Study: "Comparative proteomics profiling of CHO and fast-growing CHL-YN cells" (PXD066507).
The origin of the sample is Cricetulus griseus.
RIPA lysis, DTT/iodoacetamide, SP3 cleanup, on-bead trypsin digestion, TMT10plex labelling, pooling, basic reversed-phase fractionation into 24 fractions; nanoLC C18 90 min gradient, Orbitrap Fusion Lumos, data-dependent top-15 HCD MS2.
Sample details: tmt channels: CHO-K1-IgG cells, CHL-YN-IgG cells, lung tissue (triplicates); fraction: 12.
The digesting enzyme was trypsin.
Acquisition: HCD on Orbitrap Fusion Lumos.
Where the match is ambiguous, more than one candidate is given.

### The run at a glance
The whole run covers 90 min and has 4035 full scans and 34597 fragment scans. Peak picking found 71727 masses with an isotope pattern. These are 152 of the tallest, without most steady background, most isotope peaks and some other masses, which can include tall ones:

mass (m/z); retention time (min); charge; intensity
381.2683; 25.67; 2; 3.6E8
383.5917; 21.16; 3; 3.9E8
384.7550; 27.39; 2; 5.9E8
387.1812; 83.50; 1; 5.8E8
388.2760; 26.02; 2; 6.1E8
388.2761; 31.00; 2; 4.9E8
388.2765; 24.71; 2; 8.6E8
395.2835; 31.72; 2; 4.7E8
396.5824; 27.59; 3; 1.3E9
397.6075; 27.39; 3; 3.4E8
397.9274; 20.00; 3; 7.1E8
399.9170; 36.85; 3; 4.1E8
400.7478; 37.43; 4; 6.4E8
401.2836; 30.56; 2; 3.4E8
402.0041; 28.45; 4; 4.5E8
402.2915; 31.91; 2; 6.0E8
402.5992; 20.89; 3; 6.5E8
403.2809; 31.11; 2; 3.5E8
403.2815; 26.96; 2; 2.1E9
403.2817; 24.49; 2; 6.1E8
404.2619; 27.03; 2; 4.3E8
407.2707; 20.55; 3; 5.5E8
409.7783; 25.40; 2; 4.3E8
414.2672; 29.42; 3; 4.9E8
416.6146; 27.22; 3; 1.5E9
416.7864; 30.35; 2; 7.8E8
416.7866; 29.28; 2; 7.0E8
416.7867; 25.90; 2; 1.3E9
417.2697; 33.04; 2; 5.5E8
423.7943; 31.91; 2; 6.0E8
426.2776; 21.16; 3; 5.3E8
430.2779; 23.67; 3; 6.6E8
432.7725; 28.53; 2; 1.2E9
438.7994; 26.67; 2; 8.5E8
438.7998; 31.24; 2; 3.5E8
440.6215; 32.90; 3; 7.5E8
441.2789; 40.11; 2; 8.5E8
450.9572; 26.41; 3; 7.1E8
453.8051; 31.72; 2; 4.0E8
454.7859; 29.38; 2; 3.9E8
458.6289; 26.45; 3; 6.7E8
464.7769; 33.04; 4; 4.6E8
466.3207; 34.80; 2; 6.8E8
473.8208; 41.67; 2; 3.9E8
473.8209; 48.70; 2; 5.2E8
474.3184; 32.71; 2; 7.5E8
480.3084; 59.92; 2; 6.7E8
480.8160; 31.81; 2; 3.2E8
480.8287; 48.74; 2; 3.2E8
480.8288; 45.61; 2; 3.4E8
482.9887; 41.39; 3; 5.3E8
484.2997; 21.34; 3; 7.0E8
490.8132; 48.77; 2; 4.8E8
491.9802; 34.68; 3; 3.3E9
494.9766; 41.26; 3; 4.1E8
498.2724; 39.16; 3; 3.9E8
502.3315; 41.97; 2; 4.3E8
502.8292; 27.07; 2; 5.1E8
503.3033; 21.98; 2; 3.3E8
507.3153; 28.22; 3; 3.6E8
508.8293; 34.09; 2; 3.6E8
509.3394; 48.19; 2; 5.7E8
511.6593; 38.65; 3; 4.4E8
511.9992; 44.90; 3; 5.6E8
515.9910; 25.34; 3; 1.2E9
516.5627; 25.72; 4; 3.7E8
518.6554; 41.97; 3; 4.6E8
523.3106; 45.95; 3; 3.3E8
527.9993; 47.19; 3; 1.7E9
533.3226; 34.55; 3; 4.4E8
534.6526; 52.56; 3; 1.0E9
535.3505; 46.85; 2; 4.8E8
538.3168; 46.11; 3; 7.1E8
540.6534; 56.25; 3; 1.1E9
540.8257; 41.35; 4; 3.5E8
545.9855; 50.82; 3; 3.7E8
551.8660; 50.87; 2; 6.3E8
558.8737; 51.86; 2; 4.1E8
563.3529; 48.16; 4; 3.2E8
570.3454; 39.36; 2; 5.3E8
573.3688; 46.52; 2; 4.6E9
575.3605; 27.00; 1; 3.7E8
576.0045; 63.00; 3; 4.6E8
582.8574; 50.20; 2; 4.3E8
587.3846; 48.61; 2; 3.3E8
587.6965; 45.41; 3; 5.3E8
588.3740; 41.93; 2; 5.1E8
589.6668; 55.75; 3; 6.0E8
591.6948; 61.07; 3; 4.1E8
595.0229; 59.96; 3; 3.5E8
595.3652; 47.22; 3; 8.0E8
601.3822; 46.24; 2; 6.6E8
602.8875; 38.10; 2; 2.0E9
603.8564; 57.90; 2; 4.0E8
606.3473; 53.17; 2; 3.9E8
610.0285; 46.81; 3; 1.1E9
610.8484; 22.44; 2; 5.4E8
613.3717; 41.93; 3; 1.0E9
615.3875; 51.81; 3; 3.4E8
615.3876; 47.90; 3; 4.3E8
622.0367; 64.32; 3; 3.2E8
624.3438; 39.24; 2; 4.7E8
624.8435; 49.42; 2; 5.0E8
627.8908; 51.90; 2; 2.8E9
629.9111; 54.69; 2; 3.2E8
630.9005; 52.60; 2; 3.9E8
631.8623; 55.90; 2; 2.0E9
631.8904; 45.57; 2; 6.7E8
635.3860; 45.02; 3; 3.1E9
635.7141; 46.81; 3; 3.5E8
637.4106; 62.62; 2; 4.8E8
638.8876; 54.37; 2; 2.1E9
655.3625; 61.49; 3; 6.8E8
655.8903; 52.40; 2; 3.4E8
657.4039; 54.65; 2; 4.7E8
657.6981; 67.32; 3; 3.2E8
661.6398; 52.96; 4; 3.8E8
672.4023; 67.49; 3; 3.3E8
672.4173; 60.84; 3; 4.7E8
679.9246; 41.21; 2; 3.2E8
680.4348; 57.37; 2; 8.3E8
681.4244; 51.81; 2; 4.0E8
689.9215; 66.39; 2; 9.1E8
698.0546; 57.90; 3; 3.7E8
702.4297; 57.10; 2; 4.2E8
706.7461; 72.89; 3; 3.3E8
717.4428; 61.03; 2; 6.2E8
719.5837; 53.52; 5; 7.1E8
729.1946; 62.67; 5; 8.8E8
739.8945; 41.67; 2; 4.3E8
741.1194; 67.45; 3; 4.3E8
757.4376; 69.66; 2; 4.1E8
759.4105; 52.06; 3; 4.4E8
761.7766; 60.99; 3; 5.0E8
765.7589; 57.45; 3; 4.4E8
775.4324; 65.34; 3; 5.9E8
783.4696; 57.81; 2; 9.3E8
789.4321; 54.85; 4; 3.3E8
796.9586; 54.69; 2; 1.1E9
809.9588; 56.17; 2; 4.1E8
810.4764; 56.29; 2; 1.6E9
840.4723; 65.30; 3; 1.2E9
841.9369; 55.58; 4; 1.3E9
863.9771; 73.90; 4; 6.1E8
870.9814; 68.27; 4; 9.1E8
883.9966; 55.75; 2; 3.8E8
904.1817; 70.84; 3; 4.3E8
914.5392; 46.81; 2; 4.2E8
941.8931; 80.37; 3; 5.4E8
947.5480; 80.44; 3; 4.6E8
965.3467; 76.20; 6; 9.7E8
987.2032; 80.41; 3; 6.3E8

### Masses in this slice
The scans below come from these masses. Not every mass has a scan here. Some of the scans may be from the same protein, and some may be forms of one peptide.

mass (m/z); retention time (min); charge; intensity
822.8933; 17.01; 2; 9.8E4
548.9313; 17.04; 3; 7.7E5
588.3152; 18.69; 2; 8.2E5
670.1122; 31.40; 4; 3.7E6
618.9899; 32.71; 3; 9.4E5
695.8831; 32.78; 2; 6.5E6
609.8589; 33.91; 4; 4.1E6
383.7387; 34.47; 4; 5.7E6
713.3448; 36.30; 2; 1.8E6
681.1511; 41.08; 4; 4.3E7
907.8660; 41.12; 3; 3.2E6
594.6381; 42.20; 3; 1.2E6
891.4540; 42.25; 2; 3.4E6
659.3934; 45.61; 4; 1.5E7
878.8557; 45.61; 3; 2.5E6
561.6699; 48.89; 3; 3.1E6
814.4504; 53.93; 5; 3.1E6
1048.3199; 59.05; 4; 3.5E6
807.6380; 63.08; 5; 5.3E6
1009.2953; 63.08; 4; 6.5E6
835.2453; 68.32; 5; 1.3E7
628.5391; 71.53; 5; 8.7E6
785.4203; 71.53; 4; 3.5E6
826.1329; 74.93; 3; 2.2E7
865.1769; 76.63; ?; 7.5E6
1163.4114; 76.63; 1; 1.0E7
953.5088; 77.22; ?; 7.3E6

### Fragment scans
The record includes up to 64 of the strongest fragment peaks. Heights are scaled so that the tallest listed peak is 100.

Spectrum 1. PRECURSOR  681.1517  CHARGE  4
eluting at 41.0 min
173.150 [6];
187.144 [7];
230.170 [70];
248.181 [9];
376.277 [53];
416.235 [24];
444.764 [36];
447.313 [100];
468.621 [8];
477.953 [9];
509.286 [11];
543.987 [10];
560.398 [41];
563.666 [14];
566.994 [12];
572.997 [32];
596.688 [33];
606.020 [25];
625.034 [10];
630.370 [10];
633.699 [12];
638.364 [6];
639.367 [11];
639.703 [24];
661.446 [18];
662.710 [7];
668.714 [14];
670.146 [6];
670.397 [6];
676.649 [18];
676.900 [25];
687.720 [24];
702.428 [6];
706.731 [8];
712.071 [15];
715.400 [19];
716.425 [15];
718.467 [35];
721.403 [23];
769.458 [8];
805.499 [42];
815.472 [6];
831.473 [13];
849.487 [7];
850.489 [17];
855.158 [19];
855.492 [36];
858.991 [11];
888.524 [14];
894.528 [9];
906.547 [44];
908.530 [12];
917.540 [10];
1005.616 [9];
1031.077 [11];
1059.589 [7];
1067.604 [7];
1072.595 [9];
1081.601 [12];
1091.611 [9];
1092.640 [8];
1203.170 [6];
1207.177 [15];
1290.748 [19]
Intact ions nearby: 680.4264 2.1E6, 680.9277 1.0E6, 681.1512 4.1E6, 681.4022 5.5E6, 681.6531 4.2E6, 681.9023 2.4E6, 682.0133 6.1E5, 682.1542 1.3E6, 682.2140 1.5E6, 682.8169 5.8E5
Fragment matches:
y1 376.277
y2 447.313
y3 560.398
y4 661.446
y5 718.467
y6 805.499
y7 906.547
y8 1005.616
y9 1092.640
y11 1290.748
y14 2+ 917.540
y16 3+ 769.458
b2 416.235
b4 888.524
b4 2+ 444.764
b5 2+ 509.286
b7 2+ 716.425
b7 3+ 477.953
b9 2+ 815.472
b9 3+ 543.987
b10 2+ 858.991
b10 3+ 572.997
b11 2+ 908.530
b11 3+ 606.020
b12 3+ 639.703
b13 3+ 668.714
b14 2+ 1031.077
b14 3+ 687.720
b15 2+ 1081.601
b15 3+ 721.403
b15-H2O 2+ 1072.595
precursor-H2O 4+ 676.649
precursor-NH3 4+ 676.900
intact tag 230.170
Putative peptide: (tmt)-ADK(tmt)DEGK(tmt)PTSVTSGTLAK(tmt)
Estimated confidence: 0.99
From: a variant or close relative of MICOS complex subunit MIC60 (Immt, A0A9J7GG24)

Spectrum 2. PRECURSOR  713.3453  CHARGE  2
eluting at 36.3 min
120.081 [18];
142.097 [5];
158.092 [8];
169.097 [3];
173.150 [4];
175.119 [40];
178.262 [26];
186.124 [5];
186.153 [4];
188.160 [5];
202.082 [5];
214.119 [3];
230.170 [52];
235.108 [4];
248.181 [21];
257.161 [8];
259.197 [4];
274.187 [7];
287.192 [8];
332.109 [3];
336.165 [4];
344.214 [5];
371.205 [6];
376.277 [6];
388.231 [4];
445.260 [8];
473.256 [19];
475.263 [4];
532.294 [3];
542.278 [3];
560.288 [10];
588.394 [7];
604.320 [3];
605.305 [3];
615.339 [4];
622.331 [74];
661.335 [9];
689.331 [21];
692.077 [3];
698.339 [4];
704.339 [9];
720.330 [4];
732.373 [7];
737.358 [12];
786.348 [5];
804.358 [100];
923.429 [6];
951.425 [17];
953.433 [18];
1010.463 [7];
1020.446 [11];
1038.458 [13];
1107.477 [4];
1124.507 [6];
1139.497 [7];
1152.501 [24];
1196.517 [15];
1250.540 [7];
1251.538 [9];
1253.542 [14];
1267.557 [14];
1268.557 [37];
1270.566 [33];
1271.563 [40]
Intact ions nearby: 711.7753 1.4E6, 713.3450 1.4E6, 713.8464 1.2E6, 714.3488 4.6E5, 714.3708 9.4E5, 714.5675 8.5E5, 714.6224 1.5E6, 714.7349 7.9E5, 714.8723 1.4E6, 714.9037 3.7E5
Fragment matches:
y1 175.119
y2 274.187
y3 388.231
y4 475.263
y5 622.331
y6 737.358
y8 953.433
y10 1139.497
b1 287.192
b2 344.214
b3 473.256
b4 560.288
b5 689.331
b6 804.358
b7 951.425
b8 1038.458
b9 1152.501
y1-NH3 158.092
y2-NH3 257.161
y3-NH3 371.205
y5-H2O 604.320
y5-NH3 605.305
y6-NH3 720.330
b4-H2O 542.278
b6-H2O 786.348
b8-H2O 1020.446
a1 259.197
a3 445.260
a4 532.294
a5 661.335
a7 923.429
a8 1010.463
a9 1124.507
precursor-H2O 2+ 704.339
int(NV-CO) 186.124
int(SN) 202.082
int(NV) 214.119
int(FS) 235.108
int(SED) 332.109
imm(F) 120.081
intact tag 230.170
Putative peptide: (tmt)-GGESEDFSNVR
Estimated confidence: 0.99
From: ATP-dependent zinc metalloprotease YME1L1 (I79_014051, G3HT37)

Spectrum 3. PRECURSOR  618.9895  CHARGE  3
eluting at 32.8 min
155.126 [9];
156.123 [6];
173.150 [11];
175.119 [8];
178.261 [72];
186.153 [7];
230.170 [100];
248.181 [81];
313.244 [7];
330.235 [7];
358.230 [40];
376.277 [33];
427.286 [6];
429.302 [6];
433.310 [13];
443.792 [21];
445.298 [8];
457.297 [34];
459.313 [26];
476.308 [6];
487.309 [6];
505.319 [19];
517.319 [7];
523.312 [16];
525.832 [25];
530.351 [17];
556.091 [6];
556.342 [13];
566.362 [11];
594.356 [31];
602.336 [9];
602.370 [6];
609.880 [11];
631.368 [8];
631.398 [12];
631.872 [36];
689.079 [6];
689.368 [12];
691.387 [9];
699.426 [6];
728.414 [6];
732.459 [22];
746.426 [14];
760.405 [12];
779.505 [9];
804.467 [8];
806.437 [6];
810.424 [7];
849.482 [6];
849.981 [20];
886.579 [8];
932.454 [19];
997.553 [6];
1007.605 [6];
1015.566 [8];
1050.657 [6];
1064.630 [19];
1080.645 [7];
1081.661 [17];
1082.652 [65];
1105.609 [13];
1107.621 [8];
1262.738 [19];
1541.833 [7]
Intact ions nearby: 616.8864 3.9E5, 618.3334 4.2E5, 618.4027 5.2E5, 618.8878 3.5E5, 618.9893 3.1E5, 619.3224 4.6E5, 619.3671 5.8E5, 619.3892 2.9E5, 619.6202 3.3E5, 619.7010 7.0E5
Fragment matches:
y1 376.277
y2 523.312
y5 810.424
y10 2+ 806.437
b7 932.454
y2-CH4SO 459.313
y3-CH4SO 530.351
y4-CH4SO 631.398
y5-CH4SO 746.426
intact tag 230.170
Putative peptide: GDASK(tmt)EDIDTAM(ox)K(tmt)
Estimated confidence: 0.90
From: Hydroxyacyl-coenzyme A dehydrogenase, mitochondrial (Hadh, A0A9J7F9H9)

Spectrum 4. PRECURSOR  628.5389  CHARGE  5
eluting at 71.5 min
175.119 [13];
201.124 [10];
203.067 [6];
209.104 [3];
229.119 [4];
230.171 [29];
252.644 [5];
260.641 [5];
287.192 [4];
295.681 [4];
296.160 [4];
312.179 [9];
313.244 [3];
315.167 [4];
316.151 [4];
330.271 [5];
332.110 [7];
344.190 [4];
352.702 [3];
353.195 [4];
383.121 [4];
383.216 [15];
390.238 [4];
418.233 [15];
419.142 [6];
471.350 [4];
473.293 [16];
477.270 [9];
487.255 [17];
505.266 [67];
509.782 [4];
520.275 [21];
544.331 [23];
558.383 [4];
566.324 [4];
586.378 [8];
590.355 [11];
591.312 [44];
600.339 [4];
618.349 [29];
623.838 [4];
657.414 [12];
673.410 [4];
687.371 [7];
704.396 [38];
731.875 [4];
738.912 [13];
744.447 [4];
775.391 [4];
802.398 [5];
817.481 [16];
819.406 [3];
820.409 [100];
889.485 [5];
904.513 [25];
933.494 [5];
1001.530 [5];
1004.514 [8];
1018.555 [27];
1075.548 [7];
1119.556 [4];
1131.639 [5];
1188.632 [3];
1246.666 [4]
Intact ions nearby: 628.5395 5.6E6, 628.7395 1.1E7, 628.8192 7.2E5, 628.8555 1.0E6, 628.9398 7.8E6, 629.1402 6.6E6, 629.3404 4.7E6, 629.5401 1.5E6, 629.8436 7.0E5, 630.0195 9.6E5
Fragment matches:
y1 175.119
y2 312.179
y3 383.216
y4 520.275
y4 2+ 260.641
y5 591.312
y5 2+ 296.160
y6 704.396
y6 2+ 352.702
y7 817.481
y8 904.513
y9 1018.555
y9 2+ 509.782
y10 1131.639
y10 2+ 566.324
y11 1246.666
y11 2+ 623.838
y13 2+ 731.875
y14 2+ 775.391
b1 287.192
b2 418.233
b3 505.266
b4 618.349
b6 820.409
b7 933.494
b9 1119.556
b10 2+ 738.912
y6-NH3 2+ 344.190
y9-NH3 1001.530
b3-H2O 487.255
b4-H2O 600.339
b5-H2O 687.371
b6-H2O 802.398
a2 390.238
a3 477.270
a4 590.355
int(SI) 201.124
int(SD) 203.067
int(AH) 209.104
int(DL) 229.119
int(LNS) 315.167
int(ISD) 316.151
int(TDD) 332.110
int(STDD) 419.142
int(K(tmt)L) 471.350
int(DK(tmt)) 473.293
int(ADK(tmt)) 544.331
int(K(tmt)LS) 558.383
int(DK(tmt)L) 586.378
int(LADK(tmt)) 657.414
int(DK(tmt)LS) 673.410
intact tag 230.171
Putative peptide: (tmt)-GMSISDLADK(tmt)LSTDDLNSLIAHAHR
Estimated confidence: 0.99
From: MICOS complex subunit MIC60 (Immt, A0A9J7GG24)

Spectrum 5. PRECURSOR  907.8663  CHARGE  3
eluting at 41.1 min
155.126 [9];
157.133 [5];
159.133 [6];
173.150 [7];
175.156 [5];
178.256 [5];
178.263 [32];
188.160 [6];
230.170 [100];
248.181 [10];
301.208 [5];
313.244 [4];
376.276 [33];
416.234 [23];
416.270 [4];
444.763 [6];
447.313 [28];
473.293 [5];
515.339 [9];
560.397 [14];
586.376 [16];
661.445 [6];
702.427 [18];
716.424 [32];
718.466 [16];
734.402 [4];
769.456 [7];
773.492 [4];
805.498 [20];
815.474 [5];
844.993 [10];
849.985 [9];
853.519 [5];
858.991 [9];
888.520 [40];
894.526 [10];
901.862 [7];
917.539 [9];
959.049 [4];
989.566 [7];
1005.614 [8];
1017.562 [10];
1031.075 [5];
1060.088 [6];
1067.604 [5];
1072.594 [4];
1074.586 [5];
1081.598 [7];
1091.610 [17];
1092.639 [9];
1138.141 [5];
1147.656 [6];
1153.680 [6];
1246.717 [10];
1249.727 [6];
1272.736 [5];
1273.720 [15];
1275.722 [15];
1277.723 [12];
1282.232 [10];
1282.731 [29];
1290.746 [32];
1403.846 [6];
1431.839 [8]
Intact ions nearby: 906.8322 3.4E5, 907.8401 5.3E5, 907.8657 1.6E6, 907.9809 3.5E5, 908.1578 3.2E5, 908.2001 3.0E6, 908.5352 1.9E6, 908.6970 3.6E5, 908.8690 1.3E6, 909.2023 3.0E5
Same neutral mass as scan 1, at another charge and at about the same time. Recurring here: scan 1's y4, y5, y6, y8, y9, y11, y14 2+ and y16 3+.
Fragment matches:
y1 376.276
y2 447.313
y3 560.397
y4 661.445
y5 718.466
y6 805.498
y8 1005.614
y9 1092.639
y11 1290.746
y14 2+ 917.539
y16 2+ 1153.680
y16 3+ 769.456
b1 301.208
b2 416.234
b3 773.492
b4 888.520
b4 2+ 444.763
b5 1017.562
b6 1074.586
b7 1431.839
b7 2+ 716.424
b9 2+ 815.474
b10 2+ 858.991
b12 2+ 959.049
b14 2+ 1031.075
b15 2+ 1081.598
b16 2+ 1138.141
y11-H2O 1272.736
y11-NH3 1273.720
b10-H2O 2+ 849.985
b15-H2O 2+ 1072.594
a5 989.566
a7 1403.846
precursor-H2O 3+ 901.862
int(DK(tmt)) 473.293
intact tag 230.170
Putative peptide: (tmt)-ADK(tmt)DEGK(tmt)PTSVTSGTLAK(tmt)
Estimated confidence: 0.99
From: a variant or close relative of MICOS complex subunit MIC60 (Immt, A0A9J7GG24)

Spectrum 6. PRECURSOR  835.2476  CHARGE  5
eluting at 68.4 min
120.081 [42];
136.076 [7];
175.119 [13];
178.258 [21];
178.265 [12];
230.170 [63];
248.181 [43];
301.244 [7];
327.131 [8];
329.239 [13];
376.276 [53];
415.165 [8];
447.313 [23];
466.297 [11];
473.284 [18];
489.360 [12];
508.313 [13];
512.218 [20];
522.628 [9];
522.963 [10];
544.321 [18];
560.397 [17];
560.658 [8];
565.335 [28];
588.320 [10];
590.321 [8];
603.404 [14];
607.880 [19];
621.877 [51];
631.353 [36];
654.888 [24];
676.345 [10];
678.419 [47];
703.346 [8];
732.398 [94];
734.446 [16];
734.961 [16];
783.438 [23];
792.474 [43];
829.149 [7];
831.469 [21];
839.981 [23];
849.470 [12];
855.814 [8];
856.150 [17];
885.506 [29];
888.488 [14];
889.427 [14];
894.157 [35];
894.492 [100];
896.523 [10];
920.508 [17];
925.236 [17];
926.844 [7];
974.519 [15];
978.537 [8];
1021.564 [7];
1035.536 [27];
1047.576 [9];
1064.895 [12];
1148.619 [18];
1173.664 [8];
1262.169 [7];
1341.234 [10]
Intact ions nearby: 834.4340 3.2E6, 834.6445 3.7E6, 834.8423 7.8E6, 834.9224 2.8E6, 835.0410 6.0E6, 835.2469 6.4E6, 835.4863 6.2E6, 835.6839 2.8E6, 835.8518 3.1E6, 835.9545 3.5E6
Fragment matches:
y1 175.119
y4 473.284
y5 544.321
y6 631.353
y7 732.398
y8 831.469
y9 978.537
b1 329.239
b2 466.297
b8 2+ 654.888
b11 2+ 783.438
b11 3+ 522.628
b12 2+ 839.981
b13 2+ 896.523
b17 3+ 855.814
b18 3+ 894.157
a1 301.244
int(PAMD) 415.165
int(PPAMD) 512.218
int(DK(tmt)D) 588.320
int(DK(tmt)DD) 703.346
imm(F) 120.081
intact tag 230.170
b11 3+ isotope 522.963
b17 3+ isotope 856.150
b18 3+ isotope 894.492
Putative peptide: (tmt)-VHLAEK(tmt)GDGAELIWDK(tmt)DDPPAMDFVTSAANLR with an M+3 precursor
Estimated confidence: 0.90
From: SUMO-activating enzyme subunit 2 (I79_014638, G3HUM5)

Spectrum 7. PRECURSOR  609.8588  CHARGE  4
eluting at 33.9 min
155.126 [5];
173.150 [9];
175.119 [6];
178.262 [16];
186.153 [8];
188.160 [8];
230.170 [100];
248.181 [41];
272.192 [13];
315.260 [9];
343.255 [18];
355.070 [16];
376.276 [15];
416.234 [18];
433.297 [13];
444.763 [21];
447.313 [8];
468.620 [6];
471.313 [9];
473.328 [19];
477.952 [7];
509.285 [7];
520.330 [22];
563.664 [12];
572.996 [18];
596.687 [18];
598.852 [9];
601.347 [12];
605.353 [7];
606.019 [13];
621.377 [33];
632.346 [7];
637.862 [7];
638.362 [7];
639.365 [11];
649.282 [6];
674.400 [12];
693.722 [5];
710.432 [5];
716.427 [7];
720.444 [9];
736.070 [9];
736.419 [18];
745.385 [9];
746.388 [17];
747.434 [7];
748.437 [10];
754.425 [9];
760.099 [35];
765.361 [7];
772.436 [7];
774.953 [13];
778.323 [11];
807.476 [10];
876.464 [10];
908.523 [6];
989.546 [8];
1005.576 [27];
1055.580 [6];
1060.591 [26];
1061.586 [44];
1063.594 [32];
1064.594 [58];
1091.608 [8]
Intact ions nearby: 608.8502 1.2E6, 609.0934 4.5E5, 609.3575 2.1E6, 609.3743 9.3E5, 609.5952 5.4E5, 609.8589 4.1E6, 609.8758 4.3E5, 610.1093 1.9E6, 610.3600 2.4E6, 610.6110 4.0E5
Fragment matches:
y1 376.276
y2 433.297
y3 520.330
y4 621.377
y5 720.444
y6 807.476
y7 908.523
y8 1005.576
y10 2+ 710.432
y11 2+ 774.953
y13 3+ 674.400
b2 416.234
b4 2+ 444.763
b5 2+ 509.285
b7 2+ 716.427
b7 3+ 477.952
b10 3+ 572.996
b11 3+ 606.019
precursor-H2O 4+ 605.353
intact tag 230.170
Putative peptide: (tmt)-ADK(tmt)DEGK(tmt)PTSVTSGK(tmt)
Estimated confidence: 0.99
From: MICOS complex subunit MIC60 (Immt, A0A9J7GG24)

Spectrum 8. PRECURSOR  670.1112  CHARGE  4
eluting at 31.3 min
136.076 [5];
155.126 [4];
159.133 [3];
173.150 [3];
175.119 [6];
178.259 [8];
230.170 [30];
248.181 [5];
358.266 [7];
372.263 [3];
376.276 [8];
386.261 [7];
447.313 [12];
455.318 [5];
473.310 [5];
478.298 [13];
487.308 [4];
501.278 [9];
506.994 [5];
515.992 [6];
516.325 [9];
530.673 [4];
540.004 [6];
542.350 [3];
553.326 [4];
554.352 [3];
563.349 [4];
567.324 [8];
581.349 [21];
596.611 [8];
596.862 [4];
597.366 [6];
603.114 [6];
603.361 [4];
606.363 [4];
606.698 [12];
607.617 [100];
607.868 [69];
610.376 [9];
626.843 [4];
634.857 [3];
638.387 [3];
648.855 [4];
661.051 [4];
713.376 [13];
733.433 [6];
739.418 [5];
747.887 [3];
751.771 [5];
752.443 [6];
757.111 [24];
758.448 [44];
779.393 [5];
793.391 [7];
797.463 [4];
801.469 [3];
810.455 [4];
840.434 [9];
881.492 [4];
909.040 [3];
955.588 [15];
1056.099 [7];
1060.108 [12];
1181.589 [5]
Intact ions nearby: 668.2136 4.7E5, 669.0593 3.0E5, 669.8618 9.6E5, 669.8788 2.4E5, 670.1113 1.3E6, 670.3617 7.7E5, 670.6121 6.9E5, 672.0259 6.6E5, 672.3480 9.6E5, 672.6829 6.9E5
Fragment matches:
y1 175.119
y4 501.278
y6 955.588
y6 2+ 478.298
y8 2+ 626.843
b3 2+ 372.263
b5 2+ 487.308
b6 2+ 567.324
b7 2+ 648.855
b8 2+ 713.376
b9 2+ 793.391
imm(Y) 136.076
intact tag 230.170
Putative peptide: (tmt)-K(tmt)GVTEC(cam)YEC(cam)HPK(tmt)PTQR
Estimated confidence: 0.90
From: SUMO-activating enzyme subunit 2 (I79_014638, G3HUM5)

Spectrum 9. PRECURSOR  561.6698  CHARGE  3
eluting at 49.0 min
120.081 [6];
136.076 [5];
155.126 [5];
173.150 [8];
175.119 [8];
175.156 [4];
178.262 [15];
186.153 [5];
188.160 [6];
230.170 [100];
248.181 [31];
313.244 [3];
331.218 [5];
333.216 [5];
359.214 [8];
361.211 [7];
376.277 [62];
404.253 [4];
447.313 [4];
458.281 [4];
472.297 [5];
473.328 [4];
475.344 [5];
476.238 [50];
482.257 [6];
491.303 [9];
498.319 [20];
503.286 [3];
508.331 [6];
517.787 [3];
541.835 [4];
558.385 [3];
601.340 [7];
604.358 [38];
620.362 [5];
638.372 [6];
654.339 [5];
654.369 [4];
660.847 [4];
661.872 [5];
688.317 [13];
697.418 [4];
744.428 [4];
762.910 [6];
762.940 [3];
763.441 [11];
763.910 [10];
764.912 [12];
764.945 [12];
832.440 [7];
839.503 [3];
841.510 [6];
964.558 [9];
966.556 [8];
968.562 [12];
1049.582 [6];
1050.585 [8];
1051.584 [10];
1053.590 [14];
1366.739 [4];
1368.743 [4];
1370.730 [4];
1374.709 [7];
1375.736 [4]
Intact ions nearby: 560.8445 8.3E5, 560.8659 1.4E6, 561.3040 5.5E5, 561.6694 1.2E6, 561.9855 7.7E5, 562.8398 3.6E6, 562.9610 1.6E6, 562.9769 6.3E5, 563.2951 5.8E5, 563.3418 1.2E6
Fragment matches:
y1 376.277
y2 491.303
y5 2+ 541.835
b1 359.214
b2 472.297
b3 601.340
b7 2+ 654.369
a1 331.218
imm(F) 120.081
intact tag 230.170
Putative peptide: (tmt)-ELEFSK(tmt)DK(tmt)
Estimated confidence: 0.95
From: ATP-dependent zinc metalloprotease YME1L1 (I79_014051, G3HT37)

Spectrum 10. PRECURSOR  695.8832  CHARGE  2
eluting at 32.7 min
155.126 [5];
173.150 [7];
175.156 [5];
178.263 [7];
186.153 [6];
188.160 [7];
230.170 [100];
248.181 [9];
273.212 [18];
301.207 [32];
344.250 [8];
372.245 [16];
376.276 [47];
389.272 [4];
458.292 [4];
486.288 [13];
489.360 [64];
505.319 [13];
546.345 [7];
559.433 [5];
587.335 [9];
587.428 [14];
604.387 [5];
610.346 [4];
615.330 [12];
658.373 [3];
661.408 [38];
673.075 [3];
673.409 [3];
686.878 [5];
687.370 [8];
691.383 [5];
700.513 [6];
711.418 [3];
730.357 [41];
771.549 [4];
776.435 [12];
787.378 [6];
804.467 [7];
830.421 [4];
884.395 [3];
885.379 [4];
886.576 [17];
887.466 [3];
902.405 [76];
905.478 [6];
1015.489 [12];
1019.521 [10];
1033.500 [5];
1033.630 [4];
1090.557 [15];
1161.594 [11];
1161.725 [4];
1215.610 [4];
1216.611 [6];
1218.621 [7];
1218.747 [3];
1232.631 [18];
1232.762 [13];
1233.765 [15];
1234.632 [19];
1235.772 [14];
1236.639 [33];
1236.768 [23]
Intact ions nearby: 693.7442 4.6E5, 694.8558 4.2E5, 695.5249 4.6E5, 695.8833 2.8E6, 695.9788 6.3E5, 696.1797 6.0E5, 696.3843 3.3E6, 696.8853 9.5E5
Fragment matches:
y1 376.276
y2 489.360
y3 604.387
y4 661.408
y5 776.435
y6 905.478
y7 1019.521
y8 1090.557
b1 301.207
b2 372.245
b3 486.288
b4 615.330
b5 730.357
b6 787.378
b7 902.405
b8 1015.489
y6-H2O 887.466
b7-H2O 884.395
b7-NH3 885.379
a1 273.212
a2 344.250
a3 458.292
a4 587.335
precursor-H2O 2+ 686.878
precursor-NH3 2+ 687.370
intact tag 230.170
Putative peptide: (tmt)-AANEDGDIK(tmt)
Estimated confidence: 0.99
From: SUMO-activating enzyme subunit 2 (I79_014638, G3HUM5)

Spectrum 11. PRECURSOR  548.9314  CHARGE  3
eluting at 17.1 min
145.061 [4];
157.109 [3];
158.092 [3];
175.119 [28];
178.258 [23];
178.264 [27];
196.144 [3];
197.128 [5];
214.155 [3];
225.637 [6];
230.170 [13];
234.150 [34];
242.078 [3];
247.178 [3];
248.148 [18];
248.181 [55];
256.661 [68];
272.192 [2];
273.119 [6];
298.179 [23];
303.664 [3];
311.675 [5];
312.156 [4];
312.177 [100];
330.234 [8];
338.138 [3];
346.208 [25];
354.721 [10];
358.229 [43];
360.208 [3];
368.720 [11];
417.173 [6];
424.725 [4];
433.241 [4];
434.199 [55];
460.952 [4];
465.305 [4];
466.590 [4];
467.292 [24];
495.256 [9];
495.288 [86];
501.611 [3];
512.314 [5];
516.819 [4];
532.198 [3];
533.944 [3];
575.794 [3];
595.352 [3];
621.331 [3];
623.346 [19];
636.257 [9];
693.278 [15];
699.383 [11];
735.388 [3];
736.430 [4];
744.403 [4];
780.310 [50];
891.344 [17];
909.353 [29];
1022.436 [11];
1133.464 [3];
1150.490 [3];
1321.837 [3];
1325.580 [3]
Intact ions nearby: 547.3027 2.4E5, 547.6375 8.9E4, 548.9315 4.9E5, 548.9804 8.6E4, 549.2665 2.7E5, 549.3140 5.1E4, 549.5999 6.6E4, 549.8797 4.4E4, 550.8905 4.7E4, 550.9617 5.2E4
Fragment matches:
y1 175.119
y4 434.199
y6 636.257
y7 693.278
y8 780.310
y9 909.353
y10 1022.436
y11 1150.490
b1 358.229
b2 495.288
b2 2+ 248.148
b3 623.346
b3 2+ 312.177
b4 736.430
b4 2+ 368.720
b5 2+ 433.241
y1-H2O 157.109
y1-NH3 158.092
y2-NH3 273.119
y4-NH3 417.173
y5-NH3 532.198
y7-H2O 2+ 338.138
y9-H2O 891.344
y11-NH3 1133.464
b3-NH3 2+ 303.664
b4-NH3 2+ 360.208
b5-NH3 2+ 424.725
a1 330.234
a2 467.292
a3 595.352
int(SG) 145.061
intact tag 230.170
Putative peptide: (tmt)-QHQLESGSDGSDR
Estimated confidence: 0.99
From: tRNA methyltransferase 10 homolog A (A0A8C2MNM6)

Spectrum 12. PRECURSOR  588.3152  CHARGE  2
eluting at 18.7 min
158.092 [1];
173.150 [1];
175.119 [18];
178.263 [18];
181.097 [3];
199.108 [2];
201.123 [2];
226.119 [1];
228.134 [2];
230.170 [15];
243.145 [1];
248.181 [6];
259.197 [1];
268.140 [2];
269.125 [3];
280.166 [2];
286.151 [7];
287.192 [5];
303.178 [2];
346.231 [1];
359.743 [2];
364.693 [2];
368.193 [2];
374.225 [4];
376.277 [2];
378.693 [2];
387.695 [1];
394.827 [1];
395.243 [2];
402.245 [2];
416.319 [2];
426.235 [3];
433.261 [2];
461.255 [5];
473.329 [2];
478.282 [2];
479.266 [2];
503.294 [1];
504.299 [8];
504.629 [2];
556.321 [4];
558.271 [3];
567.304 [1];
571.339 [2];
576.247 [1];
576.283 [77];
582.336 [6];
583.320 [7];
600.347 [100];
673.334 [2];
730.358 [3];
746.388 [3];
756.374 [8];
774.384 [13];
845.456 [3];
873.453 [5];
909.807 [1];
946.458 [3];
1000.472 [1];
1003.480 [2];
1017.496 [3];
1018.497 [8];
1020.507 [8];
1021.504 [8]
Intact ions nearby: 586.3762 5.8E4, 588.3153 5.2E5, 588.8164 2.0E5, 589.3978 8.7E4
Fragment matches:
y1 175.119
y2 303.178
y3 402.245
y4 503.294
y5 600.347
b1 287.192
b2 374.225
b3 461.255
b4 576.283
b5 673.334
b6 774.384
b7 873.453
y1-NH3 158.092
y2-NH3 286.151
y4-H2O 2+ 243.145
y5-H2O 582.336
y5-NH3 583.320
b4-H2O 558.271
b6-H2O 756.374
a1 259.197
a2 346.231
a3 433.261
a6 746.388
a7 845.456
int(PT-H2O) 181.097
int(PT) 199.108
int(TV) 201.123
int(VQ) 228.134
int(PTVQ) 426.235
intact tag 230.170
Putative peptide: (tmt)-GSSDPTVQR
Estimated confidence: 0.99
From: Protein CLEC16A isoform X1 (Clec16a, A0A9J7GAQ0)

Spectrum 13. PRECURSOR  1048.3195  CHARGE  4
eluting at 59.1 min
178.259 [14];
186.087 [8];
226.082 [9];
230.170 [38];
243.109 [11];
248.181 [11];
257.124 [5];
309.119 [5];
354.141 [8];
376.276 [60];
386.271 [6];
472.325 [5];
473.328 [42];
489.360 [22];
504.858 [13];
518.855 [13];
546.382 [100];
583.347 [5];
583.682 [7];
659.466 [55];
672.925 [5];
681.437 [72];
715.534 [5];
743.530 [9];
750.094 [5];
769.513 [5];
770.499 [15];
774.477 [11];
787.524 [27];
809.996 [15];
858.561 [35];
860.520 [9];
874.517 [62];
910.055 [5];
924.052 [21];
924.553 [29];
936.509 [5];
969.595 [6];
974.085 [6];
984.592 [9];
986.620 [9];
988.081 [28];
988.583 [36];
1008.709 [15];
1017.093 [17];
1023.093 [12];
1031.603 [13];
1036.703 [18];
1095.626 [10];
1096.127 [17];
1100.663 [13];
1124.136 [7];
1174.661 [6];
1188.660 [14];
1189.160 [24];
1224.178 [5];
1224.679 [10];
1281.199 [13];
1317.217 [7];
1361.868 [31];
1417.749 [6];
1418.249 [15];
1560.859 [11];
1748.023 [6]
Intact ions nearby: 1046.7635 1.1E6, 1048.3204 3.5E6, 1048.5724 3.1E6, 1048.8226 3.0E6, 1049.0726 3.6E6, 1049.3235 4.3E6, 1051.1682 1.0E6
Fragment matches:
y1 376.276
y2 489.360
y3 546.382
y4 659.466
y5 787.524
y6 858.561
y7 986.620
y8 1100.663
b1 386.271
b2 743.530
b5 1036.703
b5 2+ 518.855
b8 1361.868
b8 2+ 681.437
b9 2+ 774.477
b10 2+ 809.996
b11 1748.023
b11 2+ 874.517
b11 3+ 583.347
b12 2+ 924.052
b13 2+ 988.081
b14 2+ 1031.603
b15 2+ 1095.626
b16 2+ 1124.136
b17 2+ 1188.660
b18 2+ 1224.178
b19 2+ 1281.199
b22 2+ 1417.749
y5-NH3 770.499
y7-NH3 969.595
b8-NH3 2+ 672.925
b14-NH3 2+ 1023.093
a2 715.534
a5 1008.709
int(QG) 186.087
int(QN) 243.109
int(QQ) 257.124
intact tag 230.170
b11 3+ isotope 583.682
b12 2+ isotope 924.553
b13 2+ isotope 988.583
b15 2+ isotope 1096.127
b17 2+ isotope 1189.160
b18 2+ isotope 1224.679
b22 2+ isotope 1418.249
Putative peptide: (tmt)-RK(tmt)PPVPLDWAEVQSQGEANASDQQNQAQLGLK(tmt)
Estimated confidence: 0.99
From: SUMO-activating enzyme subunit 2 (I79_014638, G3HUM5)

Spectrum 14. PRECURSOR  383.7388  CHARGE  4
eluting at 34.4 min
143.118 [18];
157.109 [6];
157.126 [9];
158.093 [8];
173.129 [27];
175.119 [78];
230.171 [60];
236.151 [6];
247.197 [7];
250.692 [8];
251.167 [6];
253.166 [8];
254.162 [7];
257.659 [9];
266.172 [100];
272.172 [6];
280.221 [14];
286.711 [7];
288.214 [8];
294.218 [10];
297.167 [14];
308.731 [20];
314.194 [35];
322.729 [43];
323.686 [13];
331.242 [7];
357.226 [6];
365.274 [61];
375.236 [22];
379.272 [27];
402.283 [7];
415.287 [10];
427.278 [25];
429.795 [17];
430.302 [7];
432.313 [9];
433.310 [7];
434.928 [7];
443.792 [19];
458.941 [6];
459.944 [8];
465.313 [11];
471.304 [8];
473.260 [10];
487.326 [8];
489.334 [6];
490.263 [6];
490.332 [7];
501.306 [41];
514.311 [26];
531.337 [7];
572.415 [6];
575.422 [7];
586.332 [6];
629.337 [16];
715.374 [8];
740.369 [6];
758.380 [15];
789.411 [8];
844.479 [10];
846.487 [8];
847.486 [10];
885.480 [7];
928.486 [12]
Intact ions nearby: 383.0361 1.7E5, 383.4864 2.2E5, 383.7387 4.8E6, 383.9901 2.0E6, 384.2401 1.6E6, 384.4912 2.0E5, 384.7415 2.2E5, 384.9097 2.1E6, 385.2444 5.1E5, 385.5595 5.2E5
Fragment matches:
y1 175.119
y4 531.337
y4 2+ 266.172
y5 2+ 323.686
y8 2+ 473.260
b1 2+ 294.218
b2 2+ 322.729
b3 2+ 379.272
b4 2+ 443.792
b5 2+ 501.306
y1-H2O 157.109
y1-NH3 158.093
y2-NH3 314.194
y3-NH3 427.278
y4-NH3 514.311
y4-NH3 2+ 257.659
y5-NH3 629.337
y6-NH3 758.380
y8-NH3 928.486
int(SLR) 357.226
intact tag 230.171
Putative peptide: (tmt)-K(tmt)GIEDSLRR
Estimated confidence: 0.99
From: Hydroxyacyl-coenzyme A dehydrogenase, mitochondrial (Hadh, A0A9J7F9H9)

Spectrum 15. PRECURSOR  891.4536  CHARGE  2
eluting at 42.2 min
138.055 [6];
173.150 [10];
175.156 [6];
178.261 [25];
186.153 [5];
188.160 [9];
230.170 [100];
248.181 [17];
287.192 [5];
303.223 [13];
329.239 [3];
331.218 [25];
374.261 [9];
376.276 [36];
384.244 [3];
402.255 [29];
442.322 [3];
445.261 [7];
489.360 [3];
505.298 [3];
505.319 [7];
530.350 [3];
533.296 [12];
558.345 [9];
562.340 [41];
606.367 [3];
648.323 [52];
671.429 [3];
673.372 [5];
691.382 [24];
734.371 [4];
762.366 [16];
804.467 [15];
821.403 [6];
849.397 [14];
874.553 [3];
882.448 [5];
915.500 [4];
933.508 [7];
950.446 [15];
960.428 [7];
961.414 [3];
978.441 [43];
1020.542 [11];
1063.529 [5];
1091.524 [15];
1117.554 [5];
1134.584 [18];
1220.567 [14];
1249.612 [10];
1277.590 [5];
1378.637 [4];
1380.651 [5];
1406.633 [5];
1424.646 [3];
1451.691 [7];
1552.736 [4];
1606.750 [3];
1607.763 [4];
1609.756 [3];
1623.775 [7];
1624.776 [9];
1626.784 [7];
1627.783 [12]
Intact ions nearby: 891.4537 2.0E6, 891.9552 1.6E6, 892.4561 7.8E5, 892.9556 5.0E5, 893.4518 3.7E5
Fragment matches:
y1 376.276
y2 505.319
y3 562.340
y4 691.382
y5 804.467
y6 933.508
y7 1020.542
y8 1134.584
y9 1249.612
y10 1380.651
y11 1451.691
b1 331.218
b2 402.255
b3 533.296
b4 648.323
b5 762.366
b6 849.397
b7 978.441
b8 1091.524
b9 1220.567
b10 1277.590
b11 1406.633
y4-H2O 673.372
y6-H2O 915.500
y8-NH3 1117.554
b2-H2O 384.244
b7-H2O 960.428
b7-NH3 961.414
a1 303.223
a2 374.261
a3 505.298
a5 734.371
a6 821.403
a7 950.446
a8 1063.529
a11 1378.637
precursor-H2O 2+ 882.448
intact tag 230.170
Putative peptide: (tmt)-TAMDNSEIEGEK(tmt)
Estimated confidence: 0.99
From: MICOS complex subunit MIC60 (Immt, A0A9J7GG24)

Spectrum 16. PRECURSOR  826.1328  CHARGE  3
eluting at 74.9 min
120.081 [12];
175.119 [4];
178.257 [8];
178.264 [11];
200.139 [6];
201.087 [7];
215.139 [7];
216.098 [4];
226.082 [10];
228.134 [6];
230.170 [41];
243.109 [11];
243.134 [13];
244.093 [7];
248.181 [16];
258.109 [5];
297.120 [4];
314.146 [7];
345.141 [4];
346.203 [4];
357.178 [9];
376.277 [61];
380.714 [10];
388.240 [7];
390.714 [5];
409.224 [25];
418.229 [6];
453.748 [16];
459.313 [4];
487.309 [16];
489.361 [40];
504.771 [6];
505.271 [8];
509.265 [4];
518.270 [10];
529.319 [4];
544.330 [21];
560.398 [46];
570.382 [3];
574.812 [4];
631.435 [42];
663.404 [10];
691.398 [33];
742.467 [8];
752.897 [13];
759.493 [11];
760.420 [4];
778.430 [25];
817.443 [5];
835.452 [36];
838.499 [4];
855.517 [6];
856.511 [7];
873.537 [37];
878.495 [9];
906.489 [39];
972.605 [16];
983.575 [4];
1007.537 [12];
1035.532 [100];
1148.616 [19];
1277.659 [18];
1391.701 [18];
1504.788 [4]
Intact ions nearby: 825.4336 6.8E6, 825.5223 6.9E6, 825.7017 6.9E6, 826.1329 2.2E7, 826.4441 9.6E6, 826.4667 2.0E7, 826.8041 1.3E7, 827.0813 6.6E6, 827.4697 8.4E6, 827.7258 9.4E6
Fragment matches:
y1 376.277
y2 489.361
y3 560.398
y4 631.435
y5 759.493
y6 873.537
y7 972.605
b2 388.240
b3 487.309
b4 544.330
b5 691.398
b6 778.430
b7 835.452
b8 906.489
b9 1035.532
b10 1148.616
b11 1277.659
b12 1391.701
b13 1504.788
y5-NH3 742.467
y6-NH3 856.511
b6-H2O 760.420
b7-H2O 817.443
a3 459.313
a5 663.404
a8 878.495
a9 1007.537
int(NL-CO) 200.139
int(AE) 201.087
int(EL-CO) 215.139
int(SGA) 216.098
int(EN-H2O) 226.082
int(NL) 228.134
int(NQ) 243.109
int(EL) 243.134
int(EN) 244.093
int(GAE) 258.109
int(NQA) 314.146
int(SGAE) 345.141
int(LEN) 357.178
imm(F) 120.081
intact tag 230.170
Putative peptide: (tmt)-GTVGFSGAELENLVNQAALK(tmt)
Estimated confidence: 0.99
From: ATP-dependent zinc metalloprotease YME1L1 (I79_014051, G3HT37)

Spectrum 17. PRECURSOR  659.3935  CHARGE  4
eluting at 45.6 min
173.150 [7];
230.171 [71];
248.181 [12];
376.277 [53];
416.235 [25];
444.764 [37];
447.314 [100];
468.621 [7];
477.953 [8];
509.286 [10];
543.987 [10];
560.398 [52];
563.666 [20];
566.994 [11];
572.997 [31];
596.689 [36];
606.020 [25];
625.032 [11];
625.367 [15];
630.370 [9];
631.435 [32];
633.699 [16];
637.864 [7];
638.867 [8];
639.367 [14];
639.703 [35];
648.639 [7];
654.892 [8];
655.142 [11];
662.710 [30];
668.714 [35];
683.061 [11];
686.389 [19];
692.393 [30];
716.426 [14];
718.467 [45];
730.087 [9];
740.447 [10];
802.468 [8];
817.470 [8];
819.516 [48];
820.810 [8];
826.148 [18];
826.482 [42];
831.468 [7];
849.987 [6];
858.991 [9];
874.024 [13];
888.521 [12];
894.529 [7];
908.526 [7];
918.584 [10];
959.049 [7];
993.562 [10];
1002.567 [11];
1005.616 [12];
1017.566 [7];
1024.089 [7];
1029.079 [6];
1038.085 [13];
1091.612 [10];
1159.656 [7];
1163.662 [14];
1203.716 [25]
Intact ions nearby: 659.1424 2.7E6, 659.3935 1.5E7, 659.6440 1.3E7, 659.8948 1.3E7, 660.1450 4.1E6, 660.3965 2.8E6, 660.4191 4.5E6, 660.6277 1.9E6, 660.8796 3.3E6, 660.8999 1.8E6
Fragment matches:
y1 376.277
y2 447.314
y3 560.398
y4 631.435
y5 718.467
y6 819.516
y7 918.584
y8 1005.616
y10 1203.716
y13 2+ 874.024
y15 3+ 740.447
b2 416.235
b4 888.521
b4 2+ 444.764
b5 1017.566
b5 2+ 509.286
b7 2+ 716.426
b7 3+ 477.953
b9 3+ 543.987
b10 2+ 858.991
b10 3+ 572.997
b11 2+ 908.526
b11 3+ 606.020
b12 2+ 959.049
b12 3+ 639.703
b13 2+ 1002.567
b13 3+ 668.714
b14 2+ 1038.085
b14 3+ 692.393
b15 3+ 730.087
b10-H2O 2+ 849.987
b13-H2O 2+ 993.562
b14-H2O 2+ 1029.079
precursor-H2O 4+ 654.892
precursor-NH3 4+ 655.142
intact tag 230.171
Putative peptide: (tmt)-ADK(tmt)DEGK(tmt)PTSVTSALAK(tmt)
Estimated confidence: 0.99
From: a variant or close relative of MICOS complex subunit MIC60 (Immt, A0A9J7GG24)

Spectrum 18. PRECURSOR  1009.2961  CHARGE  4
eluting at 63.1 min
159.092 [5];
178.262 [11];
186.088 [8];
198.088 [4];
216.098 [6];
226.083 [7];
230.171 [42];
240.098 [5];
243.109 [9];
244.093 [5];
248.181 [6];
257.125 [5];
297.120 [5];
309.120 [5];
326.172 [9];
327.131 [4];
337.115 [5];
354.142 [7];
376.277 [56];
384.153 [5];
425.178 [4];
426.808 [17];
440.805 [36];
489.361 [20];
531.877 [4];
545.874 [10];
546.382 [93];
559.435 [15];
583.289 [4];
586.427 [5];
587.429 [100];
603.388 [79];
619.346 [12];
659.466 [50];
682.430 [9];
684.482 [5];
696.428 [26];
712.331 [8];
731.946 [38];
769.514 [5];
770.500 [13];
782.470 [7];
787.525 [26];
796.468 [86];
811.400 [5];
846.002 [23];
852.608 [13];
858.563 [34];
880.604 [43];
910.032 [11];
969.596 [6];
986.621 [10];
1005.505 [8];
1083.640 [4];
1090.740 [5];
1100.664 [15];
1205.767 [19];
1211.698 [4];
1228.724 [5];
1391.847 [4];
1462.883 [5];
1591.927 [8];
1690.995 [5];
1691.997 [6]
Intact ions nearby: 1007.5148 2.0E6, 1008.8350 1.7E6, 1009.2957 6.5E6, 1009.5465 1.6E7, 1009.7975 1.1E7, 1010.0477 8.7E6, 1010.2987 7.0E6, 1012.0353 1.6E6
Compared with scan 13, the neutral mass is about 156.09 Da lighter. The peaks in common include scan 13's y1, y2, y3, y4, y5, y6, y7 and y8. Shifted by that mass, divided by the ion's charge: scan 13's b2 to 587.429 (b1 here), b5 to 880.604 (b4 here), b5 2+ to 440.805 (b4 2+ here), b8 to 1205.767 (b7 here), b8 2+ to 603.388 (b7 2+ here).
Fragment matches:
y1 376.277
y2 489.361
y3 546.382
y4 659.466
y5 787.525
y6 858.563
y7 986.621
y8 1100.664
y9 1228.724
b1 587.429
b2 684.482
b4 880.604
b4 2+ 440.805
b6 1090.740
b6 2+ 545.874
b7 1205.767
b7 2+ 603.388
b8 1391.847
b8 2+ 696.428
b9 1462.883
b9 2+ 731.946
b10 1591.927
b10 2+ 796.468
b11 1690.995
b11 2+ 846.002
b12 2+ 910.032
y5-NH3 770.500
y7-NH3 969.596
y8-NH3 1083.640
y9-NH3 1211.698
a1 559.435
a4 852.608
int(QG) 186.088
int(QS-H2O) 198.088
int(QS) 216.098
int(QN) 243.109
int(DQ) 244.093
int(QQ) 257.125
int(PLD) 326.172
int(PLDWA) 583.289
int(PPVPLD) 619.346
int(PLDWAE) 712.331
imm(W) 159.092
intact tag 230.171
b11 isotope 1691.997
Putative peptide: (tmt)-K(tmt)PPVPLDWAEVQSQGEANASDQQNQAQLGLK(tmt)
Estimated confidence: 0.99
From: SUMO-activating enzyme subunit 2 (I79_014638, G3HUM5)

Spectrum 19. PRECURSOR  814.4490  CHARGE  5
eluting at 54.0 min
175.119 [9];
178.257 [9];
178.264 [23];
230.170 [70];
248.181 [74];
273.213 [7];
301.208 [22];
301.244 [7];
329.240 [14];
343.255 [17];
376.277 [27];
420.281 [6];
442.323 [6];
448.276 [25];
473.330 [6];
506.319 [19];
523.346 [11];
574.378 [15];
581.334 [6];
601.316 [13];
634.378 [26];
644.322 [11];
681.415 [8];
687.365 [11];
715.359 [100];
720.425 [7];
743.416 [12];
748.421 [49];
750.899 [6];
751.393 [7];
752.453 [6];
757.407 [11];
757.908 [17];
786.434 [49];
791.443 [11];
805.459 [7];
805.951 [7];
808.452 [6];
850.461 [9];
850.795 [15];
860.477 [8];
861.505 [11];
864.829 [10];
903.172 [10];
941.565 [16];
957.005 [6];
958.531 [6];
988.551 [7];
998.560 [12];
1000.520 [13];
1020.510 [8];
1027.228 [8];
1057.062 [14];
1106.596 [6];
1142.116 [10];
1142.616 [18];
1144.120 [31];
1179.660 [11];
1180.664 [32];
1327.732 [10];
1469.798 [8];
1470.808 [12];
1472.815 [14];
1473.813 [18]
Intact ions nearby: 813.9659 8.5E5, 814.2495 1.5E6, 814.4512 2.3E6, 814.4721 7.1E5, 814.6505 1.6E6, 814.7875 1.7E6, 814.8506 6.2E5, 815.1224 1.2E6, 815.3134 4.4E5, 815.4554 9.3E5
Fragment matches: no assignments
Putative peptide: unknown

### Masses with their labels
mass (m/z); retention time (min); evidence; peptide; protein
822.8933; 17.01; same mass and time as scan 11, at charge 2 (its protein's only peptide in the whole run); (tmt)-QHQLESGSDGSDR; tRNA methyltransferase 10 homolog A (A0A8C2MNM6) (rests on one peptide)
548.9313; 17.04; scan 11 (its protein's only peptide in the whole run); (tmt)-QHQLESGSDGSDR; tRNA methyltransferase 10 homolog A (A0A8C2MNM6) (rests on one peptide)
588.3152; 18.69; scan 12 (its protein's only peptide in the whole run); (tmt)-GSSDPTVQR; Clec16a (rests on one peptide)
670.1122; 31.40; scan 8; (tmt)-K(tmt)GVTEC(cam)YEC(cam)HPK(tmt)PTQR; SUMO-activating enzyme subunit 2 (G3HUM5)
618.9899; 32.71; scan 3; GDASK(tmt)EDIDTAM(ox)K(tmt); Hadh
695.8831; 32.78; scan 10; (tmt)-AANEDGDIK(tmt); SUMO-activating enzyme subunit 2 (G3HUM5)
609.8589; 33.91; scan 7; (tmt)-ADK(tmt)DEGK(tmt)PTSVTSGK(tmt); Immt
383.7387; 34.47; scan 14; (tmt)-K(tmt)GIEDSLRR; Hadh
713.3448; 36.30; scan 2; (tmt)-GGESEDFSNVR; ATP-dependent zinc metalloprotease YME1L1 (G3HT37)
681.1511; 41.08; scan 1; (tmt)-ADK(tmt)DEGK(tmt)PTSVTSGTLAK(tmt); a variant or close relative of Immt
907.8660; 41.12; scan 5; (tmt)-ADK(tmt)DEGK(tmt)PTSVTSGTLAK(tmt); a variant or close relative of Immt
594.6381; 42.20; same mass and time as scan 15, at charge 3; (tmt)-TAMDNSEIEGEK(tmt); Immt
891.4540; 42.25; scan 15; (tmt)-TAMDNSEIEGEK(tmt); Immt
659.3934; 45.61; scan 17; (tmt)-ADK(tmt)DEGK(tmt)PTSVTSALAK(tmt); a variant or close relative of Immt
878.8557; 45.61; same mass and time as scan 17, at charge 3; (tmt)-ADK(tmt)DEGK(tmt)PTSVTSALAK(tmt); a variant or close relative of Immt
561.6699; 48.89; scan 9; (tmt)-ELEFSK(tmt)DK(tmt); ATP-dependent zinc metalloprotease YME1L1 (G3HT37)
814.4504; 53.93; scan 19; unassigned; -
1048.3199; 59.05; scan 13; (tmt)-RK(tmt)PPVPLDWAEVQSQGEANASDQQNQAQLGLK(tmt); SUMO-activating enzyme subunit 2 (G3HUM5)
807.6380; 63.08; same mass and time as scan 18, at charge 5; (tmt)-K(tmt)PPVPLDWAEVQSQGEANASDQQNQAQLGLK(tmt); SUMO-activating enzyme subunit 2 (G3HUM5)
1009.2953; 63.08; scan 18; (tmt)-K(tmt)PPVPLDWAEVQSQGEANASDQQNQAQLGLK(tmt); SUMO-activating enzyme subunit 2 (G3HUM5)
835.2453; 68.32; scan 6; (tmt)-VHLAEK(tmt)GDGAELIWDK(tmt)DDPPAMDFVTSAANLR with an M+3 precursor; SUMO-activating enzyme subunit 2 (G3HUM5)
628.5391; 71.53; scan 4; (tmt)-GMSISDLADK(tmt)LSTDDLNSLIAHAHR; Immt
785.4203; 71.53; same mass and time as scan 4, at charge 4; (tmt)-GMSISDLADK(tmt)LSTDDLNSLIAHAHR; Immt
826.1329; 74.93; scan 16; (tmt)-GTVGFSGAELENLVNQAALK(tmt); ATP-dependent zinc metalloprotease YME1L1 (G3HT37)
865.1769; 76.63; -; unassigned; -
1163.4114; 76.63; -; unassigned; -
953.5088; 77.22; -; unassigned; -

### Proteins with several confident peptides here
- Scans 1, 4, 5, 7, 15 and 17: 5 peptides of MICOS complex subunit MIC60 (Immt, A0A9J7GG24) or of its close relatives.
- Scans 2, 9 and 16: 3 peptides of ATP-dependent zinc metalloprotease YME1L1 (I79_014051, G3HT37). These scans cover residues 510-520, 753-772 and 785-792 of its 989 residues.
- Scans 3 and 14: 2 peptides of Hydroxyacyl-coenzyme A dehydrogenase, mitochondrial (Hadh, A0A9J7F9H9). These scans cover residues 68-76 and 237-249 of its 314 residues.
- Scans 6, 8, 10, 13 and 18: 5 peptides of SUMO-activating enzyme subunit 2 (I79_014638, G3HUM5). These scans cover residues 399-414, 474-482, 522-553 and 576-607 of its 824 residues.